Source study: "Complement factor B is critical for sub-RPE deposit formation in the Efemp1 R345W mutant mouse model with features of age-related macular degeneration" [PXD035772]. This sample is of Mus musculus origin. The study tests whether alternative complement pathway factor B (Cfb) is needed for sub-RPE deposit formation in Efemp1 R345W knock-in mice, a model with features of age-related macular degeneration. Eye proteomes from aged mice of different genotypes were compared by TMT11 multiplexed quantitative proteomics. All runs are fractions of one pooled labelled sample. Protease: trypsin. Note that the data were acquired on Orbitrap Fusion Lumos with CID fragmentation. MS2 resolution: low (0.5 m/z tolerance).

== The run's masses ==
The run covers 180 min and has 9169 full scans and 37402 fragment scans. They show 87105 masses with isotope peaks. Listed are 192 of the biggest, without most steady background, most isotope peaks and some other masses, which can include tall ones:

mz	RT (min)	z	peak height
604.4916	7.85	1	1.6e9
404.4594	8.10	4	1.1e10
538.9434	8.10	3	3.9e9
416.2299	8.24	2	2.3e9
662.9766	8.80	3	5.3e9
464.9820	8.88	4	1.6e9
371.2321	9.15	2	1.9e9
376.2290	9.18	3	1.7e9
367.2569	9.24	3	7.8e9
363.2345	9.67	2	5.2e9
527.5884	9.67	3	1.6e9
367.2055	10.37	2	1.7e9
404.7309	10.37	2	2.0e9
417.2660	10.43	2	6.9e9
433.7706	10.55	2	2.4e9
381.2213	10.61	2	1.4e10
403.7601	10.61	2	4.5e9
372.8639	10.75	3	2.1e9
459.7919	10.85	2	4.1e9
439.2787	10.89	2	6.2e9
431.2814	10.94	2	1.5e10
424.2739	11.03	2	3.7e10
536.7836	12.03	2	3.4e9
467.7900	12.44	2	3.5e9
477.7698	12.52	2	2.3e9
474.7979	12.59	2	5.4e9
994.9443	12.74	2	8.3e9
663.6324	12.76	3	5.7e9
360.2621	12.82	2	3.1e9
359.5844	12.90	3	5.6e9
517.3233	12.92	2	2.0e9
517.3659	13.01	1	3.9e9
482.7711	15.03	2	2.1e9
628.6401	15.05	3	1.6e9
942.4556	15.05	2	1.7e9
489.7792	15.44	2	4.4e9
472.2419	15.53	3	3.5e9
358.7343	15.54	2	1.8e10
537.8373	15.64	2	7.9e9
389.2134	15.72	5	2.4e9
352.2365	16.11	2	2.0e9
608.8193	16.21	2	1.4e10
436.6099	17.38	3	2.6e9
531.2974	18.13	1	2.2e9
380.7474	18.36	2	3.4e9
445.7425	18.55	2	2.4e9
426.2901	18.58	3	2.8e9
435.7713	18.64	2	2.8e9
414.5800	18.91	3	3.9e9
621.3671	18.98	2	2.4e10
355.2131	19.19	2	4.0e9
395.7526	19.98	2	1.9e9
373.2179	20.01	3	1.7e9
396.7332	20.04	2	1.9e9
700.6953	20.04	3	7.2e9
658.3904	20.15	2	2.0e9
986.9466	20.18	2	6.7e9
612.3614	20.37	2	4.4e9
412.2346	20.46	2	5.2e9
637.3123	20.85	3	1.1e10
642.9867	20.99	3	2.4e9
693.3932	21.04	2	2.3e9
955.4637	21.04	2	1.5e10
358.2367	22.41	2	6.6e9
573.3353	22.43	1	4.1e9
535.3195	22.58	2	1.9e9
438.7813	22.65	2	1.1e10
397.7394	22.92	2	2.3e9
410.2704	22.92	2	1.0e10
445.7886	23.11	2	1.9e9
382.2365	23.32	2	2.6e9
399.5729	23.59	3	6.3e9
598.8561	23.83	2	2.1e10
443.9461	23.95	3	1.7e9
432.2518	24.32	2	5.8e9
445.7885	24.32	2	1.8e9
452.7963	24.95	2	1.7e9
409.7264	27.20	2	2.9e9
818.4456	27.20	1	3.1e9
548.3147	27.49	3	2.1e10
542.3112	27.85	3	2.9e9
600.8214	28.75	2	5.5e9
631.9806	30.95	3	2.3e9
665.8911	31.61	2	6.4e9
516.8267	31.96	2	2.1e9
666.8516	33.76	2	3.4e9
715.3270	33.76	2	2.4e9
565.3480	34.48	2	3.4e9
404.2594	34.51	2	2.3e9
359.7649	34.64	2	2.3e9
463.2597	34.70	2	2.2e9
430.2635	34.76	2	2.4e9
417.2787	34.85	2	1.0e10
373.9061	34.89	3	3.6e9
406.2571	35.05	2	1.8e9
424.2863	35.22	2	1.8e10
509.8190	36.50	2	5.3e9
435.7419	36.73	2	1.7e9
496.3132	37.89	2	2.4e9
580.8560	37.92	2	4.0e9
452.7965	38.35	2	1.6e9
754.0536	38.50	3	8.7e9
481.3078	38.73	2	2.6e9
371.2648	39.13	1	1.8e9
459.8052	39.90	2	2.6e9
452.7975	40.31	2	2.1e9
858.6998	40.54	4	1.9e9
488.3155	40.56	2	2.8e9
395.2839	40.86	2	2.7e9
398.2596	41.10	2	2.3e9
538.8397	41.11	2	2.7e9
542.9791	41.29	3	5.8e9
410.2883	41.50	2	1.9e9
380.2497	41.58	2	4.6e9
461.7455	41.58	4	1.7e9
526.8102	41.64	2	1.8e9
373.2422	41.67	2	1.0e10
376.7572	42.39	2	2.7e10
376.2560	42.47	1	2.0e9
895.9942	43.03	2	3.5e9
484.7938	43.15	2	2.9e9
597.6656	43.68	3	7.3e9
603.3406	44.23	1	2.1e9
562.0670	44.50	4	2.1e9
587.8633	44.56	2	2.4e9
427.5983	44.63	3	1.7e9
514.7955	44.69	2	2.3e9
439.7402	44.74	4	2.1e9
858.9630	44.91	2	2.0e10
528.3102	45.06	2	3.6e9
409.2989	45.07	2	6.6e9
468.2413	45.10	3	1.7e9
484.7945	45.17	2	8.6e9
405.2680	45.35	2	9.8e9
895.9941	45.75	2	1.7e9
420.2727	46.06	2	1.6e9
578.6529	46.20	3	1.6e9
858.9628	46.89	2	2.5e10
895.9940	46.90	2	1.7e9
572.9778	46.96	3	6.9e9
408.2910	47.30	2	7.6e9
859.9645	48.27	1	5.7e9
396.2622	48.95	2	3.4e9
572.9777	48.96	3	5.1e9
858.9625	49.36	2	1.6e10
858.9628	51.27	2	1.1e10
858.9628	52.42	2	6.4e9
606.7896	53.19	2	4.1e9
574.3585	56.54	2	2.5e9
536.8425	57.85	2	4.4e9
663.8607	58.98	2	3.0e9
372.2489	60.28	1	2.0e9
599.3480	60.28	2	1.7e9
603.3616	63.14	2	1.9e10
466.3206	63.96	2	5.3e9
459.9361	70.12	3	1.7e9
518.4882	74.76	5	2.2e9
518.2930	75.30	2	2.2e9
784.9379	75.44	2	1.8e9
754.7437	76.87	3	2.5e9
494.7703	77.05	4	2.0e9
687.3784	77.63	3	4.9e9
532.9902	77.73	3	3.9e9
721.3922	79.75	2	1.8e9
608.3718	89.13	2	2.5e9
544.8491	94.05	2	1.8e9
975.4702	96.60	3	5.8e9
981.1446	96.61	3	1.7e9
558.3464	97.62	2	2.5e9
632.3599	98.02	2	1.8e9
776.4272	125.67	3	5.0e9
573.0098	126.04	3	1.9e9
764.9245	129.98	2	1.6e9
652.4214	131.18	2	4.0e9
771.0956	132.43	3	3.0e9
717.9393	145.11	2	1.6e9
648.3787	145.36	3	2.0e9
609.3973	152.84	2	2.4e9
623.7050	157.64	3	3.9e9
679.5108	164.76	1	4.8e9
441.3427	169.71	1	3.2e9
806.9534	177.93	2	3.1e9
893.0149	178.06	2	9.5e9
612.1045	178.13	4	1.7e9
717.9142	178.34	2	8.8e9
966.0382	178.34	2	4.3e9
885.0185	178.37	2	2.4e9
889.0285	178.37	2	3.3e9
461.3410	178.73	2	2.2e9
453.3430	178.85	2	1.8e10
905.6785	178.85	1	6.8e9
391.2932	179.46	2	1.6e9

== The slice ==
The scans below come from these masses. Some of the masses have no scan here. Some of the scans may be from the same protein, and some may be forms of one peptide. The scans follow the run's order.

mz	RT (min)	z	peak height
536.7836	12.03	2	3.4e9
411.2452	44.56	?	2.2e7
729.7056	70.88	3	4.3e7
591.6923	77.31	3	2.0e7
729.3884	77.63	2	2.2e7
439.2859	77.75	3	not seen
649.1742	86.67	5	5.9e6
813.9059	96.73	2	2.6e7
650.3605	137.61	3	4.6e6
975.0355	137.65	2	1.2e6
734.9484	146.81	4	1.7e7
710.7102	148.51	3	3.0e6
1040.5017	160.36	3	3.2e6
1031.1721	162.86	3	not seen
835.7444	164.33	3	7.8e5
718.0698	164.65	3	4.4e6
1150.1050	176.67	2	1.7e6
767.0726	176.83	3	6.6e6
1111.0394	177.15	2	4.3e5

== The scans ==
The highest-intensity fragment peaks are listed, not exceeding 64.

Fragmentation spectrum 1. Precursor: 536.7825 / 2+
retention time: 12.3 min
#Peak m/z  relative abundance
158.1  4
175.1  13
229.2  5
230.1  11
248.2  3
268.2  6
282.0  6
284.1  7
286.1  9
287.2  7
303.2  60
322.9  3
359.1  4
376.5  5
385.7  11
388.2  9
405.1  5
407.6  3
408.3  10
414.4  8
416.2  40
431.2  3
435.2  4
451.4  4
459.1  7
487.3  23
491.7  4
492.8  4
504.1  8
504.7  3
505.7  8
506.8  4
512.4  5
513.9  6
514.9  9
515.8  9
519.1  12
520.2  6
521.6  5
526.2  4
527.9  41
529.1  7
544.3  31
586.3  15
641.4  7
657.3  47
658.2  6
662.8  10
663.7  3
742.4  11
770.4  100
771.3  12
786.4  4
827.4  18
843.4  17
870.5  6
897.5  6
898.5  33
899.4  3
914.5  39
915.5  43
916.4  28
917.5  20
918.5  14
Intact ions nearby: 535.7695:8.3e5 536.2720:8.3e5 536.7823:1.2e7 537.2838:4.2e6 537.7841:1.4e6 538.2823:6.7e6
Leading candidate: (tmt)-GAEGPEQR - 0.70; alternatively (tmt)-GEAGPEQR - 0.25
Two adjacent residues could be the other way round.
Ion assignments for the first candidate: 158.1 y1-NH3, 175.1 y1, 286.1 y2-NH3, 287.2 b1, 303.2 y2, 487.3 b3, 527.9 precursor-H2O^2, 544.3 b4, 586.3 y5, 641.4 b5, 742.4 a6, 770.4 b6, 771.3 b6 13C, 786.4 y7, 870.5 a7, 898.5 b7, 899.4 b7 13C

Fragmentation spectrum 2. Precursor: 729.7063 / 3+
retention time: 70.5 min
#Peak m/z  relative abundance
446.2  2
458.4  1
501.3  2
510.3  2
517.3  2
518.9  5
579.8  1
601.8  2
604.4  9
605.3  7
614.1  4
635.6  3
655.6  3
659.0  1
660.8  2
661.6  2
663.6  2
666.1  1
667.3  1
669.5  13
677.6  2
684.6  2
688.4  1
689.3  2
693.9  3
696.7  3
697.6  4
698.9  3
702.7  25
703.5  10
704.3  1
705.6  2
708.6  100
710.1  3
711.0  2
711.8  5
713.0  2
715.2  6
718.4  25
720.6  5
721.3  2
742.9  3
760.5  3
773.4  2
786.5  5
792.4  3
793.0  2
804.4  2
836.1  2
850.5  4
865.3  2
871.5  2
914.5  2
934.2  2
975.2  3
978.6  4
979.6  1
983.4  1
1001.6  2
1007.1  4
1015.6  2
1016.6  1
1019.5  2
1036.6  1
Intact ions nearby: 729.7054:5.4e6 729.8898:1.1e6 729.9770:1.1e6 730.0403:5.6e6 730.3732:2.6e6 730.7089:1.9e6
Leading candidate: (tmt)-RDTTTTNW(kyn)QM(ox)VSATVAR - 0.90
Ion assignments: 604.4 y6, 669.5 b9^2, 703.5 y7 or b4, 786.5 b5-H2O, 792.4 b11^2, 850.5 y8, 978.6 y9, 979.6 y9 13C, 1007.1 b16^2

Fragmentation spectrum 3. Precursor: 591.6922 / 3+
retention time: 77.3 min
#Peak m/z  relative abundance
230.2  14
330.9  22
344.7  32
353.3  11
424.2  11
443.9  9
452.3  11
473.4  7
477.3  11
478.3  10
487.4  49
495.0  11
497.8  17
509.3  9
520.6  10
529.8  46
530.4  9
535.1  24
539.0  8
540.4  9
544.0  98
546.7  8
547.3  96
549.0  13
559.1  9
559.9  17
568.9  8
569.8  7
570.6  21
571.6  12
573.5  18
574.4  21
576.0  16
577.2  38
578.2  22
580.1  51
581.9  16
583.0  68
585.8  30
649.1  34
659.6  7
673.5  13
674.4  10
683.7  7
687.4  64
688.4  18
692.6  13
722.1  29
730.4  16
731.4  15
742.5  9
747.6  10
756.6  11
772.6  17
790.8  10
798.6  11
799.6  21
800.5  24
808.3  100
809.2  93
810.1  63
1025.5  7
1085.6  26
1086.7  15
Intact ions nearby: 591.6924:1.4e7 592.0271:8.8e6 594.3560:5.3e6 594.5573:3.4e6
Leading candidate: (tmt)-TK(tmt)PTSLPISQSR - 0.99
Ion assignments: 344.7 y6^2 or b2^2, 443.9 b4^2, 477.3 y4, 487.4 b5^2, 495.0 y9^2, 544.0 b6^2, 585.8 precursor-H2O^3, 649.1 b8^2, 683.7 b9-H2O^2, 687.4 y6, 692.6 b9^2, 722.1 y11^2, 747.6 b10-H2O^2, 756.6 b10^2, 800.5 y7, 1085.6 y10

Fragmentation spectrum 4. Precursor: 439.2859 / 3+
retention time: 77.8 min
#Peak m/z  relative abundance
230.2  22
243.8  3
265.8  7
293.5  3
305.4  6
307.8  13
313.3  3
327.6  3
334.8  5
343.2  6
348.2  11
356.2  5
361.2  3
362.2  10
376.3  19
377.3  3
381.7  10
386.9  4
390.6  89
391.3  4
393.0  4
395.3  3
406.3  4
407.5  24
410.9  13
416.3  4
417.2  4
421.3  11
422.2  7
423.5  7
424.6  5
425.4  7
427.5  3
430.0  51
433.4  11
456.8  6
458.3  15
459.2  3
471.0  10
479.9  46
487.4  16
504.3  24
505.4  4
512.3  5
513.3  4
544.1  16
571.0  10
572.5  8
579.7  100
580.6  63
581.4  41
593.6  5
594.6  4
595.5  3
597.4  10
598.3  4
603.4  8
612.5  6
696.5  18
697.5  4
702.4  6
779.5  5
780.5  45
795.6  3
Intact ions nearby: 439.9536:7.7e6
Leading candidate: (tmt)-LDRVVQK(tmt) - 0.99
Ion assignments: 307.8 b3^2, 343.2 b1, 348.2 b4-H2O^2, 376.3 y1, 377.3 y1 13C, 430.0 y5^2, 433.4 precursor-H2O^3, 458.3 b2, 459.2 b2 13C, 471.0 b6^2, 487.4 y6^2 or y2-NH3, 504.3 y2, 505.4 y2 13C, 597.4 b3-NH3, 598.3 b3-NH3 13C, 603.4 y3, 702.4 y4

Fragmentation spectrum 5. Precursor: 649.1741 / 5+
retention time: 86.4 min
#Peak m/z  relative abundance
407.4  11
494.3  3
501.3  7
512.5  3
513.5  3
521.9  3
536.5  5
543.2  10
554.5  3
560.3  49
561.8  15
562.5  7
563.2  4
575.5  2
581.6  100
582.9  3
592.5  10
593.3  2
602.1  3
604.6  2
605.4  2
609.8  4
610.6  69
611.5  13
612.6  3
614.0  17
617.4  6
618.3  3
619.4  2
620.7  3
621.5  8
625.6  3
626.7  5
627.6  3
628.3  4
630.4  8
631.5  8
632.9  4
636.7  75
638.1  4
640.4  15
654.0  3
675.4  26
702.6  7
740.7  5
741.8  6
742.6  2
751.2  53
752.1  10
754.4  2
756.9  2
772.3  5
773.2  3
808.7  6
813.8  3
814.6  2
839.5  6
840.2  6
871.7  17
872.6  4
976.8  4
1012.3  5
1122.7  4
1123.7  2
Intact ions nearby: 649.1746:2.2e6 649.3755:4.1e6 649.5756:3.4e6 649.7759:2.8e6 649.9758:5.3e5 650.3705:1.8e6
Leading candidate: (tmt)-PSRPSK(tmt)PTVAM(ox)DPIAPPGK(tmt)PQNPR - 0.80; alternatively (tmt)-PSRPSK(tmt)P(ox)TVAMDPIAPPGK(tmt)PQNPR - 0.05; alternatively another sequence or form - 0.15
Same sequence; the site is what is uncertain.
Ion assignments for the first candidate: 561.8 y8^2, 581.6 b12^3, 610.6 y9^2, 614.0 b13^3, 675.4 b15^3, 751.2 y12^2, 754.4 b5, 871.7 b12^2, 1122.7 y8, 1123.7 y8 13C

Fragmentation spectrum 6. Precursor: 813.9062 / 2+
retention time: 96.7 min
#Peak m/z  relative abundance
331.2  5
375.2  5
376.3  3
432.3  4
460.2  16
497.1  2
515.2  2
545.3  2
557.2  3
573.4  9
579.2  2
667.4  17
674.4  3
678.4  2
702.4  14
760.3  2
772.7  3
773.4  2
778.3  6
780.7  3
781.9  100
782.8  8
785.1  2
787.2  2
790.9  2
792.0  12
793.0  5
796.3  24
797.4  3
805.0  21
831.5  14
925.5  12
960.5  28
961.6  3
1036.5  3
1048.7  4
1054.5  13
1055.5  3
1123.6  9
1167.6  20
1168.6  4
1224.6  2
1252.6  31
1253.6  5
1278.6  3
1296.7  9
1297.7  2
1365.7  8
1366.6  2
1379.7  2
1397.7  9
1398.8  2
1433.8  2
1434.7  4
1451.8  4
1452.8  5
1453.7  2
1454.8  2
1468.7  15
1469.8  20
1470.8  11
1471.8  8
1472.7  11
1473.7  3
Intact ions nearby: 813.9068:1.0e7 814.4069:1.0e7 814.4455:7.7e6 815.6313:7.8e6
Leading candidate: (tmt)-TEIEEEYEISR - 0.99
Ion assignments: 331.2 b1, 375.2 y3, 432.3 a2, 460.2 b2, 545.3 a3, 573.4 b3, 667.4 y5, 674.4 a4, 702.4 b4, 796.3 y6, 797.4 y6 13C, 805.0 precursor-H2O^2, 831.5 b5, 925.5 y7, 960.5 b6, 961.6 b6 13C, 1036.5 y8-H2O, 1054.5 y8, 1055.5 y8 13C, 1123.6 b7, 1167.6 y9, 1168.6 y9 13C, 1224.6 a8, 1252.6 b8, 1253.6 b8 13C, 1278.6 y10-H2O, 1296.7 y10, 1297.7 y10 13C, 1365.7 b9, 1366.6 b9 13C, 1434.7 b10-H2O, 1452.8 b10, 1453.7 b10 13C

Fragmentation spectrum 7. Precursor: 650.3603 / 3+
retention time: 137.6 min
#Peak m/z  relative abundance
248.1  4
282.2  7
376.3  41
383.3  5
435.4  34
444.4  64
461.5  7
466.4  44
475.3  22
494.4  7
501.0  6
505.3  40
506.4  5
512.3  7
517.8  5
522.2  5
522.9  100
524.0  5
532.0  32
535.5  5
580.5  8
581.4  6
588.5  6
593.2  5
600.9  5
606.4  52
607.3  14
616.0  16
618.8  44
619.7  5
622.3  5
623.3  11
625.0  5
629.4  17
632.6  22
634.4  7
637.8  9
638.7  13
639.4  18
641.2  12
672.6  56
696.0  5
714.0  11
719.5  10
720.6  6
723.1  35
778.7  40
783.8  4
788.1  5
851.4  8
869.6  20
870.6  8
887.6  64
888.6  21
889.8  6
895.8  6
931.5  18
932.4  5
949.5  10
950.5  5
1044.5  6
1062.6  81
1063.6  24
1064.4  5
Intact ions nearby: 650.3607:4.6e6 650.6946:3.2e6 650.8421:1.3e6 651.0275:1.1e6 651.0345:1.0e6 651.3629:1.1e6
Leading candidate: (tmt)-M(ox)VDEQTLPALTEK(tmt) - 0.99
Ion assignments: 376.3 y1, 444.4 y6^2, 466.4 b6-H2O^2, 475.3 b6^2, 501.0 y7^2, 505.3 y2, 506.4 y2 13C, 522.9 b7-H2O^2, 532.0 b7^2, 580.5 b8^2, 588.5 y3-H2O, 606.4 y3, 607.3 y3 13C, 672.6 b10^2, 714.0 b11-H2O^2, 719.5 y4, 720.6 y4 13C, 723.1 b11^2, 887.6 y6, 888.6 y6 13C, 931.5 b6-H2O, 932.4 b6-H2O 13C, 949.5 b6, 950.5 b6 13C, 1044.5 b7-H2O, 1062.6 b7, 1063.6 b7 13C

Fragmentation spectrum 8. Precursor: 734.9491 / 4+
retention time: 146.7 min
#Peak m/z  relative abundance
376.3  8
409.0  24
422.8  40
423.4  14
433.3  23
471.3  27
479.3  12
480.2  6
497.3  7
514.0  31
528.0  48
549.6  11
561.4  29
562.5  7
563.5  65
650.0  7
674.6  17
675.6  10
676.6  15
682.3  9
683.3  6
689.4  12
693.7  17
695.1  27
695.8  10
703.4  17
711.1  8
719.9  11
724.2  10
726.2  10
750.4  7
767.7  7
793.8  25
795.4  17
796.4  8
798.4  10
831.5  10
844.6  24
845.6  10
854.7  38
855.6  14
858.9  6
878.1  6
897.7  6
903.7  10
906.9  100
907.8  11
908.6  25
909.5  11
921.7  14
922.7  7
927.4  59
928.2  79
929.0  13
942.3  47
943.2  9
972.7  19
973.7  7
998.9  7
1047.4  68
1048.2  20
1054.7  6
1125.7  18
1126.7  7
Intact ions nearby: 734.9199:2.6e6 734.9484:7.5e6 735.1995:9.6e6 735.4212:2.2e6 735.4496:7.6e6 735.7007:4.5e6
Leading candidate: (tmt)-K(tmt)QEPIAPESISSK(tmt)PVIVTGLR - 0.99
Ion assignments: 422.8 b3^2, 471.3 b4^2, 528.0 b5^2, 563.5 b6^2, 650.0 y10^2, 676.6 b8^2, 693.7 y11^2, 719.9 b9^2, 750.4 y12^2, 767.7 b10-H2O^2, 793.8 y13^2, 798.4 b16^3, 831.5 b17^3, 844.6 b3, 845.6 b3 13C, 854.7 y8, 855.6 y8 13C, 897.7 y15-H2O^2, 906.9 y15^2, 942.3 y16^2, 998.9 y17^2, 1047.4 y18^2, 1054.7 b5, 1125.7 b6, 1126.7 b6 13C

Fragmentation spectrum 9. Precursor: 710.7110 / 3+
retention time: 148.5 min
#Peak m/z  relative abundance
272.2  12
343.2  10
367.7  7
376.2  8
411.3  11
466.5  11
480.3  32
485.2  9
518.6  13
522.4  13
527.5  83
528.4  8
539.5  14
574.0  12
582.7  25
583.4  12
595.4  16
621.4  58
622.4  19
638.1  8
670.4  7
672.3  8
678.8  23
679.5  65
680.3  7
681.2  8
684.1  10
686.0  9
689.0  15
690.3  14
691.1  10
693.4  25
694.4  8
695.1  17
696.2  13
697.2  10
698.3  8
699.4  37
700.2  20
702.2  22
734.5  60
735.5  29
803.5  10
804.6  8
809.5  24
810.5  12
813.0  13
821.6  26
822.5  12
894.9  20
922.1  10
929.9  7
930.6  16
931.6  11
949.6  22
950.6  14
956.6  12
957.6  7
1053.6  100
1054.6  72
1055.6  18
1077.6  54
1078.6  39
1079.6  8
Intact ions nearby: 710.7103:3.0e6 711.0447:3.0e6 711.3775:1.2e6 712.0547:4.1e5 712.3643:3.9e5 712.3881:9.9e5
Leading candidate: (tmt)-YEVLSQQPFTLDHAPR - 0.99
Ion assignments: 272.2 y2, 343.2 y3, 480.3 y4, 522.4 b2, 527.5 y9^2, 595.4 y5, 621.4 b3, 622.4 b3 13C, 734.5 b4, 735.5 b4 13C, 803.5 b5-H2O, 809.5 y7, 810.5 y7 13C, 821.6 b5, 822.5 b5 13C, 929.9 b14^2, 949.6 b6, 950.6 b6 13C, 956.6 y8, 957.6 y8 13C, 1053.6 y9, 1054.6 y9 13C, 1077.6 b7, 1078.6 b7 13C

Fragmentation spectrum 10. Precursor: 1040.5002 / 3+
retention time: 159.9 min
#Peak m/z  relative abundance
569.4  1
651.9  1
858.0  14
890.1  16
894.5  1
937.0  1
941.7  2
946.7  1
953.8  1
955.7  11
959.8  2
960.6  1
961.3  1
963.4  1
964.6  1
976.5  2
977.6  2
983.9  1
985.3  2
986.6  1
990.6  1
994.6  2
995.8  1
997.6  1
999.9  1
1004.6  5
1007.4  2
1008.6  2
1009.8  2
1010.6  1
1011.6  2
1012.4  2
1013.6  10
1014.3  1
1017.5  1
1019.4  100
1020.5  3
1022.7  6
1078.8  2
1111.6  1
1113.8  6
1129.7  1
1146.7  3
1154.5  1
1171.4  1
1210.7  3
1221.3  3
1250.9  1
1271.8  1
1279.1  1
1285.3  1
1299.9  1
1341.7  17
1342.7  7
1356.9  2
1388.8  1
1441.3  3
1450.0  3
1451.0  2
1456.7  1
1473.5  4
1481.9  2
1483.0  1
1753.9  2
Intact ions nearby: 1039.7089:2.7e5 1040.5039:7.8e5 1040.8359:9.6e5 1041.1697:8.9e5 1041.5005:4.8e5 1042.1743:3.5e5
Leading candidate: (tmt)-NSM(ox)TVVW(diox)DRPTVDGGSEINGYFLER - 0.85; alternatively another sequence or form - 0.15
Ion assignments: 890.1 b13^2, 955.7 y17^2, 1221.3 y21^2, 1341.7 y12, 1342.7 y12 13C, 1473.5 b24^2

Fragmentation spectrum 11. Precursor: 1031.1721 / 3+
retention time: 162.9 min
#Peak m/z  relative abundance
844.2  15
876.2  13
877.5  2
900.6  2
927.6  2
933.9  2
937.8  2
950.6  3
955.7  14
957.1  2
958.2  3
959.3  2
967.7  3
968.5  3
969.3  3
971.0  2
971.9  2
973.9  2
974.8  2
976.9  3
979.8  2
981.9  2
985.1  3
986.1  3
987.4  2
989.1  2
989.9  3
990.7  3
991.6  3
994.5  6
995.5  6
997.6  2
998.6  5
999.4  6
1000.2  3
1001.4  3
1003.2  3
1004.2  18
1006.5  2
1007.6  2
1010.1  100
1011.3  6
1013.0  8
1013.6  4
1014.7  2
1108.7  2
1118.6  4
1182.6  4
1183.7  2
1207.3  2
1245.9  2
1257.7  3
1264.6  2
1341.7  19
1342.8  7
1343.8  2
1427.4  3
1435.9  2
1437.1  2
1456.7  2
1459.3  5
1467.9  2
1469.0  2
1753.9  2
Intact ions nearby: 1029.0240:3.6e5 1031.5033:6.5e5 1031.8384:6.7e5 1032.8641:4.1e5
Against scan 10, the neutral mass is about 27.98 Da lighter. Shared peaks include that scan's y12 and y17^2. Moved by the same mass, divided by the ion's charge: scan 10's b13^2 to 876.2, b24^2 to 1459.3, y21^2 to 1207.3.
Leading candidate: (tmt)-NSM(ox)TVVW(kyn)DRPTVDGGSEINGYFLER - 0.85; alternatively another sequence or form - 0.15
Ion assignments: 876.2 b13^2, 955.7 y17^2, 1004.2 y18-H2O^2, 1182.6 b8, 1183.7 b8 13C, 1207.3 y21^2, 1257.7 y22^2, 1341.7 y12, 1342.8 y12 13C, 1435.9 b10, 1437.1 b10 13C, 1456.7 y13, 1459.3 b24^2, 1753.9 y16

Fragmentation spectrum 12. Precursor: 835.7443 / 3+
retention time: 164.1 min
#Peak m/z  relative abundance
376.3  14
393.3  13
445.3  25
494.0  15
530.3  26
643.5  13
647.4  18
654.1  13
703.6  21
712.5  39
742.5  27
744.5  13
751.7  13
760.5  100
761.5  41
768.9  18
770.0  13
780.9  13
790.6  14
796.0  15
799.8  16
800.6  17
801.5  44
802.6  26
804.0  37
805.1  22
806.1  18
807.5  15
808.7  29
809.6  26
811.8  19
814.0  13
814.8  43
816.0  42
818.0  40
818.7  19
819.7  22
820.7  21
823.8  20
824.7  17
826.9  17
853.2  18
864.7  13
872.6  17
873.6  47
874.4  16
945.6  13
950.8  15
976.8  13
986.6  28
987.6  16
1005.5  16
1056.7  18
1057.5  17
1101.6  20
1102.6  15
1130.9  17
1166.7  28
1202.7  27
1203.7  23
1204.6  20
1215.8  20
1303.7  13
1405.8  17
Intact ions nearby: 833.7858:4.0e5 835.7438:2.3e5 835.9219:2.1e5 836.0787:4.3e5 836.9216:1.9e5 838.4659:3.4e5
Leading candidate: (tmt)-ADGSSLPEW(diox)VTDNAGTLHFAR - 0.85; alternatively another sequence or form - 0.15
Ion assignments: 393.3 y3, 445.3 a3, 494.0 y9^2 or b8^2, 530.3 y4, 643.5 y5 or b10-H2O^2, 647.4 b5, 742.5 b6-H2O, 744.5 y6, 801.5 y7, 802.6 y7 13C, 853.2 b14^2, 872.6 y8, 873.6 y15^2, 986.6 y9 or b8, 1101.6 y10, 1102.6 y10 13C, 1130.9 b19^2, 1202.7 y11, 1203.7 y11 13C, 1303.7 b10

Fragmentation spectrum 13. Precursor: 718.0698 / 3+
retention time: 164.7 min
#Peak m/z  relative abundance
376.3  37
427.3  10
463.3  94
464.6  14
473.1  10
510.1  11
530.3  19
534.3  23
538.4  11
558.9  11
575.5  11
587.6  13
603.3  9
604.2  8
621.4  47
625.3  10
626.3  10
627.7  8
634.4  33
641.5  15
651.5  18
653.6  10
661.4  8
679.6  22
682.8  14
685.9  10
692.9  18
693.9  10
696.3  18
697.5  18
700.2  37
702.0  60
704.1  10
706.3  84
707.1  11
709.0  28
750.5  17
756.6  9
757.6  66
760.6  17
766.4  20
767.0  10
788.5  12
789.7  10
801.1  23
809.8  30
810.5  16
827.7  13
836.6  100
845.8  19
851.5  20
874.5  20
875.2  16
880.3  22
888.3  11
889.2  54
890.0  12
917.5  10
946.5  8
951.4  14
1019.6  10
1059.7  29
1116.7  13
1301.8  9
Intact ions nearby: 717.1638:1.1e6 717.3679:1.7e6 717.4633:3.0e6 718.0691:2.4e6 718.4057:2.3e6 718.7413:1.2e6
Leading candidate: (tmt)-VALQFTGLGGQTESASK(tmt) - 0.99
Ion assignments: 376.3 y1, 463.3 y2, 530.3 b8^2, 534.3 y3, 558.9 b9^2, 587.6 b10^2, 621.4 y4, 641.5 b4, 651.5 b11^2, 692.9 b12-H2O^2, 702.0 b12^2, 750.5 y5, 756.6 y13^2, 757.6 b13-H2O^2, 766.4 b13^2, 788.5 b5, 801.1 b14-H2O^2, 809.8 b14^2, 836.6 b15-H2O^2, 845.8 b15^2, 851.5 y6, 889.2 b16^2, 946.5 b7, 1059.7 b8, 1116.7 b9, 1301.8 b11

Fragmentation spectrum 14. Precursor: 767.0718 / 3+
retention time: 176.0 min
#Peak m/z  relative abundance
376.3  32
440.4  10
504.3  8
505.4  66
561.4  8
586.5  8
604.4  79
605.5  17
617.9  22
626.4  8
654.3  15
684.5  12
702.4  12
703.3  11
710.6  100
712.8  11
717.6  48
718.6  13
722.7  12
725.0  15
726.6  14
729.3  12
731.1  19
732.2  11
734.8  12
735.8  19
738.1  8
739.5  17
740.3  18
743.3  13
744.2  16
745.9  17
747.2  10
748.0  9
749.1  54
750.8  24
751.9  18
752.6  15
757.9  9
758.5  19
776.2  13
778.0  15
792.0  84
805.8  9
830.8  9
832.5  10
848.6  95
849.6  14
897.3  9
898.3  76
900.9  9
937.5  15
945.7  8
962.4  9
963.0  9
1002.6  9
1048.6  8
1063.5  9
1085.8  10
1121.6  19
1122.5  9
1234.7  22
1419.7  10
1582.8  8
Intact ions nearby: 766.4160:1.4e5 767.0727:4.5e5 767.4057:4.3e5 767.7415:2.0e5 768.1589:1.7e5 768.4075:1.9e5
Leading candidate: (tmt)-PIYDGGC(cam)EIQGYIVEK(tmt) - 0.99
Ion assignments: 376.3 y1, 440.4 b2, 505.4 y2, 561.4 b8^2, 604.4 y3, 605.5 y3 13C, 617.9 b9^2, 654.3 y9^2, 710.6 b11^2, 717.6 y4, 718.6 y4 13C, 734.8 y10^2, 832.5 b6, 848.6 b13^2, 898.3 b14^2, 937.5 y6, 962.4 b15^2, 1048.6 y7-NH3, 1121.6 b8, 1122.5 b8 13C, 1234.7 b9, 1419.7 b11, 1582.8 b12

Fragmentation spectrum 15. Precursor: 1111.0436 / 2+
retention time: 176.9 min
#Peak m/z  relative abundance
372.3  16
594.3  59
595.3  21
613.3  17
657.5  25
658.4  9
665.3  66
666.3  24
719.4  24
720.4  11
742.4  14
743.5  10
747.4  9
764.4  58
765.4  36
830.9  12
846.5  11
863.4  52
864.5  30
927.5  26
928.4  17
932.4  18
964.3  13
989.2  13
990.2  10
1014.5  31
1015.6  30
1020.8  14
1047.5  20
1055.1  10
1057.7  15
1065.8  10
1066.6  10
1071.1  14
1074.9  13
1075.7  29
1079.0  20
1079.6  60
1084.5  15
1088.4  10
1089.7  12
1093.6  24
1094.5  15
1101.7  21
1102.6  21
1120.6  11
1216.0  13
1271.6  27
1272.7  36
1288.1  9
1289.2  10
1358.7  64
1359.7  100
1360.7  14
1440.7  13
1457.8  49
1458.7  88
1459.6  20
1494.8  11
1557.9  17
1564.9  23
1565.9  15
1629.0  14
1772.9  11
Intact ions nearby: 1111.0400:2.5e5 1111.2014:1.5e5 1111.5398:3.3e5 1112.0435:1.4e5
Leading candidate: (tmt)-VC(triox)NAVVSGLSSGQEYQFR - 0.85; alternatively another sequence or form - 0.15
Ion assignments: 594.3 b3, 613.3 y4, 665.3 b4, 666.3 b4 13C, 742.4 y5, 747.4 b5-NH3, 764.4 b5, 765.4 b5 13C, 846.5 b6-NH3, 863.4 b6, 864.5 b6 13C, 927.5 y7, 928.4 y7 13C, 1014.5 y8, 1084.5 y9-NH3, 1101.7 y9, 1120.6 b9, 1271.6 y11, 1358.7 y12, 1440.7 y13-NH3, 1457.8 y13

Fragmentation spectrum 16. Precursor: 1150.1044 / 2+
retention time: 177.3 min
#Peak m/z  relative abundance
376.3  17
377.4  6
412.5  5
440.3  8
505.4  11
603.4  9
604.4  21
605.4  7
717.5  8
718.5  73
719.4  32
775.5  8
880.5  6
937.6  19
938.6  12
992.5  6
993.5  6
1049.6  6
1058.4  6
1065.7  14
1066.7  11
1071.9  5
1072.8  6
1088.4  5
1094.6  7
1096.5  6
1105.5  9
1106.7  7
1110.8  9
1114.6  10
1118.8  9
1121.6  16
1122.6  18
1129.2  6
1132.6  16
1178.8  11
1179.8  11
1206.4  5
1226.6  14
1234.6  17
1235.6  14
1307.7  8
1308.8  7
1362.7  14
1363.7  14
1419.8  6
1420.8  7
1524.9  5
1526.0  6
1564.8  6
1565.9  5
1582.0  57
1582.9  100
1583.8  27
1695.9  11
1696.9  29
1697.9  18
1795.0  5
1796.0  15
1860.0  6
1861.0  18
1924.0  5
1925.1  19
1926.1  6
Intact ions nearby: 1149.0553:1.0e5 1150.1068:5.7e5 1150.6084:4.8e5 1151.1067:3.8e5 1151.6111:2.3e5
Same neutral mass as scan 14, at another charge. The peaks in common include scan 14's b9, b11, b12, y1, y2, y3, y4 and y6.
Leading candidate: (tmt)-PIYDGGC(cam)EIQGYIVEK(tmt) - 0.99
Ion assignments: 376.3 y1, 377.4 y1 13C, 412.5 a2, 440.3 b2, 505.4 y2, 603.4 b3, 604.4 y3, 605.4 y3 13C, 717.5 y4, 718.5 b4, 719.4 b4 13C, 775.5 b5, 880.5 y5, 937.6 y6, 938.6 y6 13C, 992.5 b7, 1065.7 y7, 1066.7 y7 13C, 1121.6 b8, 1178.8 y8, 1234.6 b9, 1235.6 b9 13C, 1307.7 y9, 1308.8 y9 13C, 1362.7 b10, 1363.7 b10 13C, 1419.8 b11, 1524.9 y11, 1582.0 y12, 1582.9 b12, 1583.8 b12 13C, 1695.9 b13, 1696.9 y13, 1697.9 y13 13C, 1795.0 b14, 1860.0 y14, 1924.0 b15

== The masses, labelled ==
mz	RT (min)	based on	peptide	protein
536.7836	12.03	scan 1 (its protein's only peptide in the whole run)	(tmt)-GAEGPEQR (uncertain)	Rb1cc1, if the peptide is right (rests on one peptide)
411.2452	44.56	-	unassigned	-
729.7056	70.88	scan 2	(tmt)-RDTTTTNW(kyn)QM(ox)VSATVAR	Ttn
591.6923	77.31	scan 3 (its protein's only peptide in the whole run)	(tmt)-TK(tmt)PTSLPISQSR	Pclo (rests on one peptide)
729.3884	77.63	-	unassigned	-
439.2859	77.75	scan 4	(tmt)-LDRVVQK(tmt)	Ttn
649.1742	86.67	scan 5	(tmt)-PSRPSK(tmt)PTVAM(ox)DPIAPPGK(tmt)PQNPR (site uncertain)	Ttn
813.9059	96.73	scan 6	(tmt)-TEIEEEYEISR	Ttn
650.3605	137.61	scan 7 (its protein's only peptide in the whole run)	(tmt)-M(ox)VDEQTLPALTEK(tmt)	Hpse (rests on one peptide)
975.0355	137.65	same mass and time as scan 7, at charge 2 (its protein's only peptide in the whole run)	(tmt)-M(ox)VDEQTLPALTEK(tmt)	Hpse (rests on one peptide)
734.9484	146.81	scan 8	(tmt)-K(tmt)QEPIAPESISSK(tmt)PVIVTGLR	Ttn
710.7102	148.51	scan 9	(tmt)-YEVLSQQPFTLDHAPR	Ttn
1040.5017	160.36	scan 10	(tmt)-NSM(ox)TVVW(diox)DRPTVDGGSEINGYFLER	Ttn
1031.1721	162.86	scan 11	(tmt)-NSM(ox)TVVW(kyn)DRPTVDGGSEINGYFLER	Ttn
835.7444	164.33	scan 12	(tmt)-ADGSSLPEW(diox)VTDNAGTLHFAR	Ptk7
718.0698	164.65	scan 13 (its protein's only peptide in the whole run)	(tmt)-VALQFTGLGGQTESASK(tmt)	Ctc1 (rests on one peptide)
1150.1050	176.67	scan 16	(tmt)-PIYDGGC(cam)EIQGYIVEK(tmt)	Ttn
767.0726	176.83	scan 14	(tmt)-PIYDGGC(cam)EIQGYIVEK(tmt)	Ttn
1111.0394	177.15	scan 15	(tmt)-VC(triox)NAVVSGLSSGQEYQFR	Ttn

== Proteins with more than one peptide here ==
- Scans 2, 4, 5, 6, 8, 9, 10, 11, 14, 15 and 16: 9 peptides of Titin (Ttn, A2ASS6). These scans cover residues 24650-24665, 26056-26073, 26234-26250, 28869-28893, 31806-31829, 33804-33810, 34034-34044, 34149-34164 and 34628-34648 of its 35213 residues.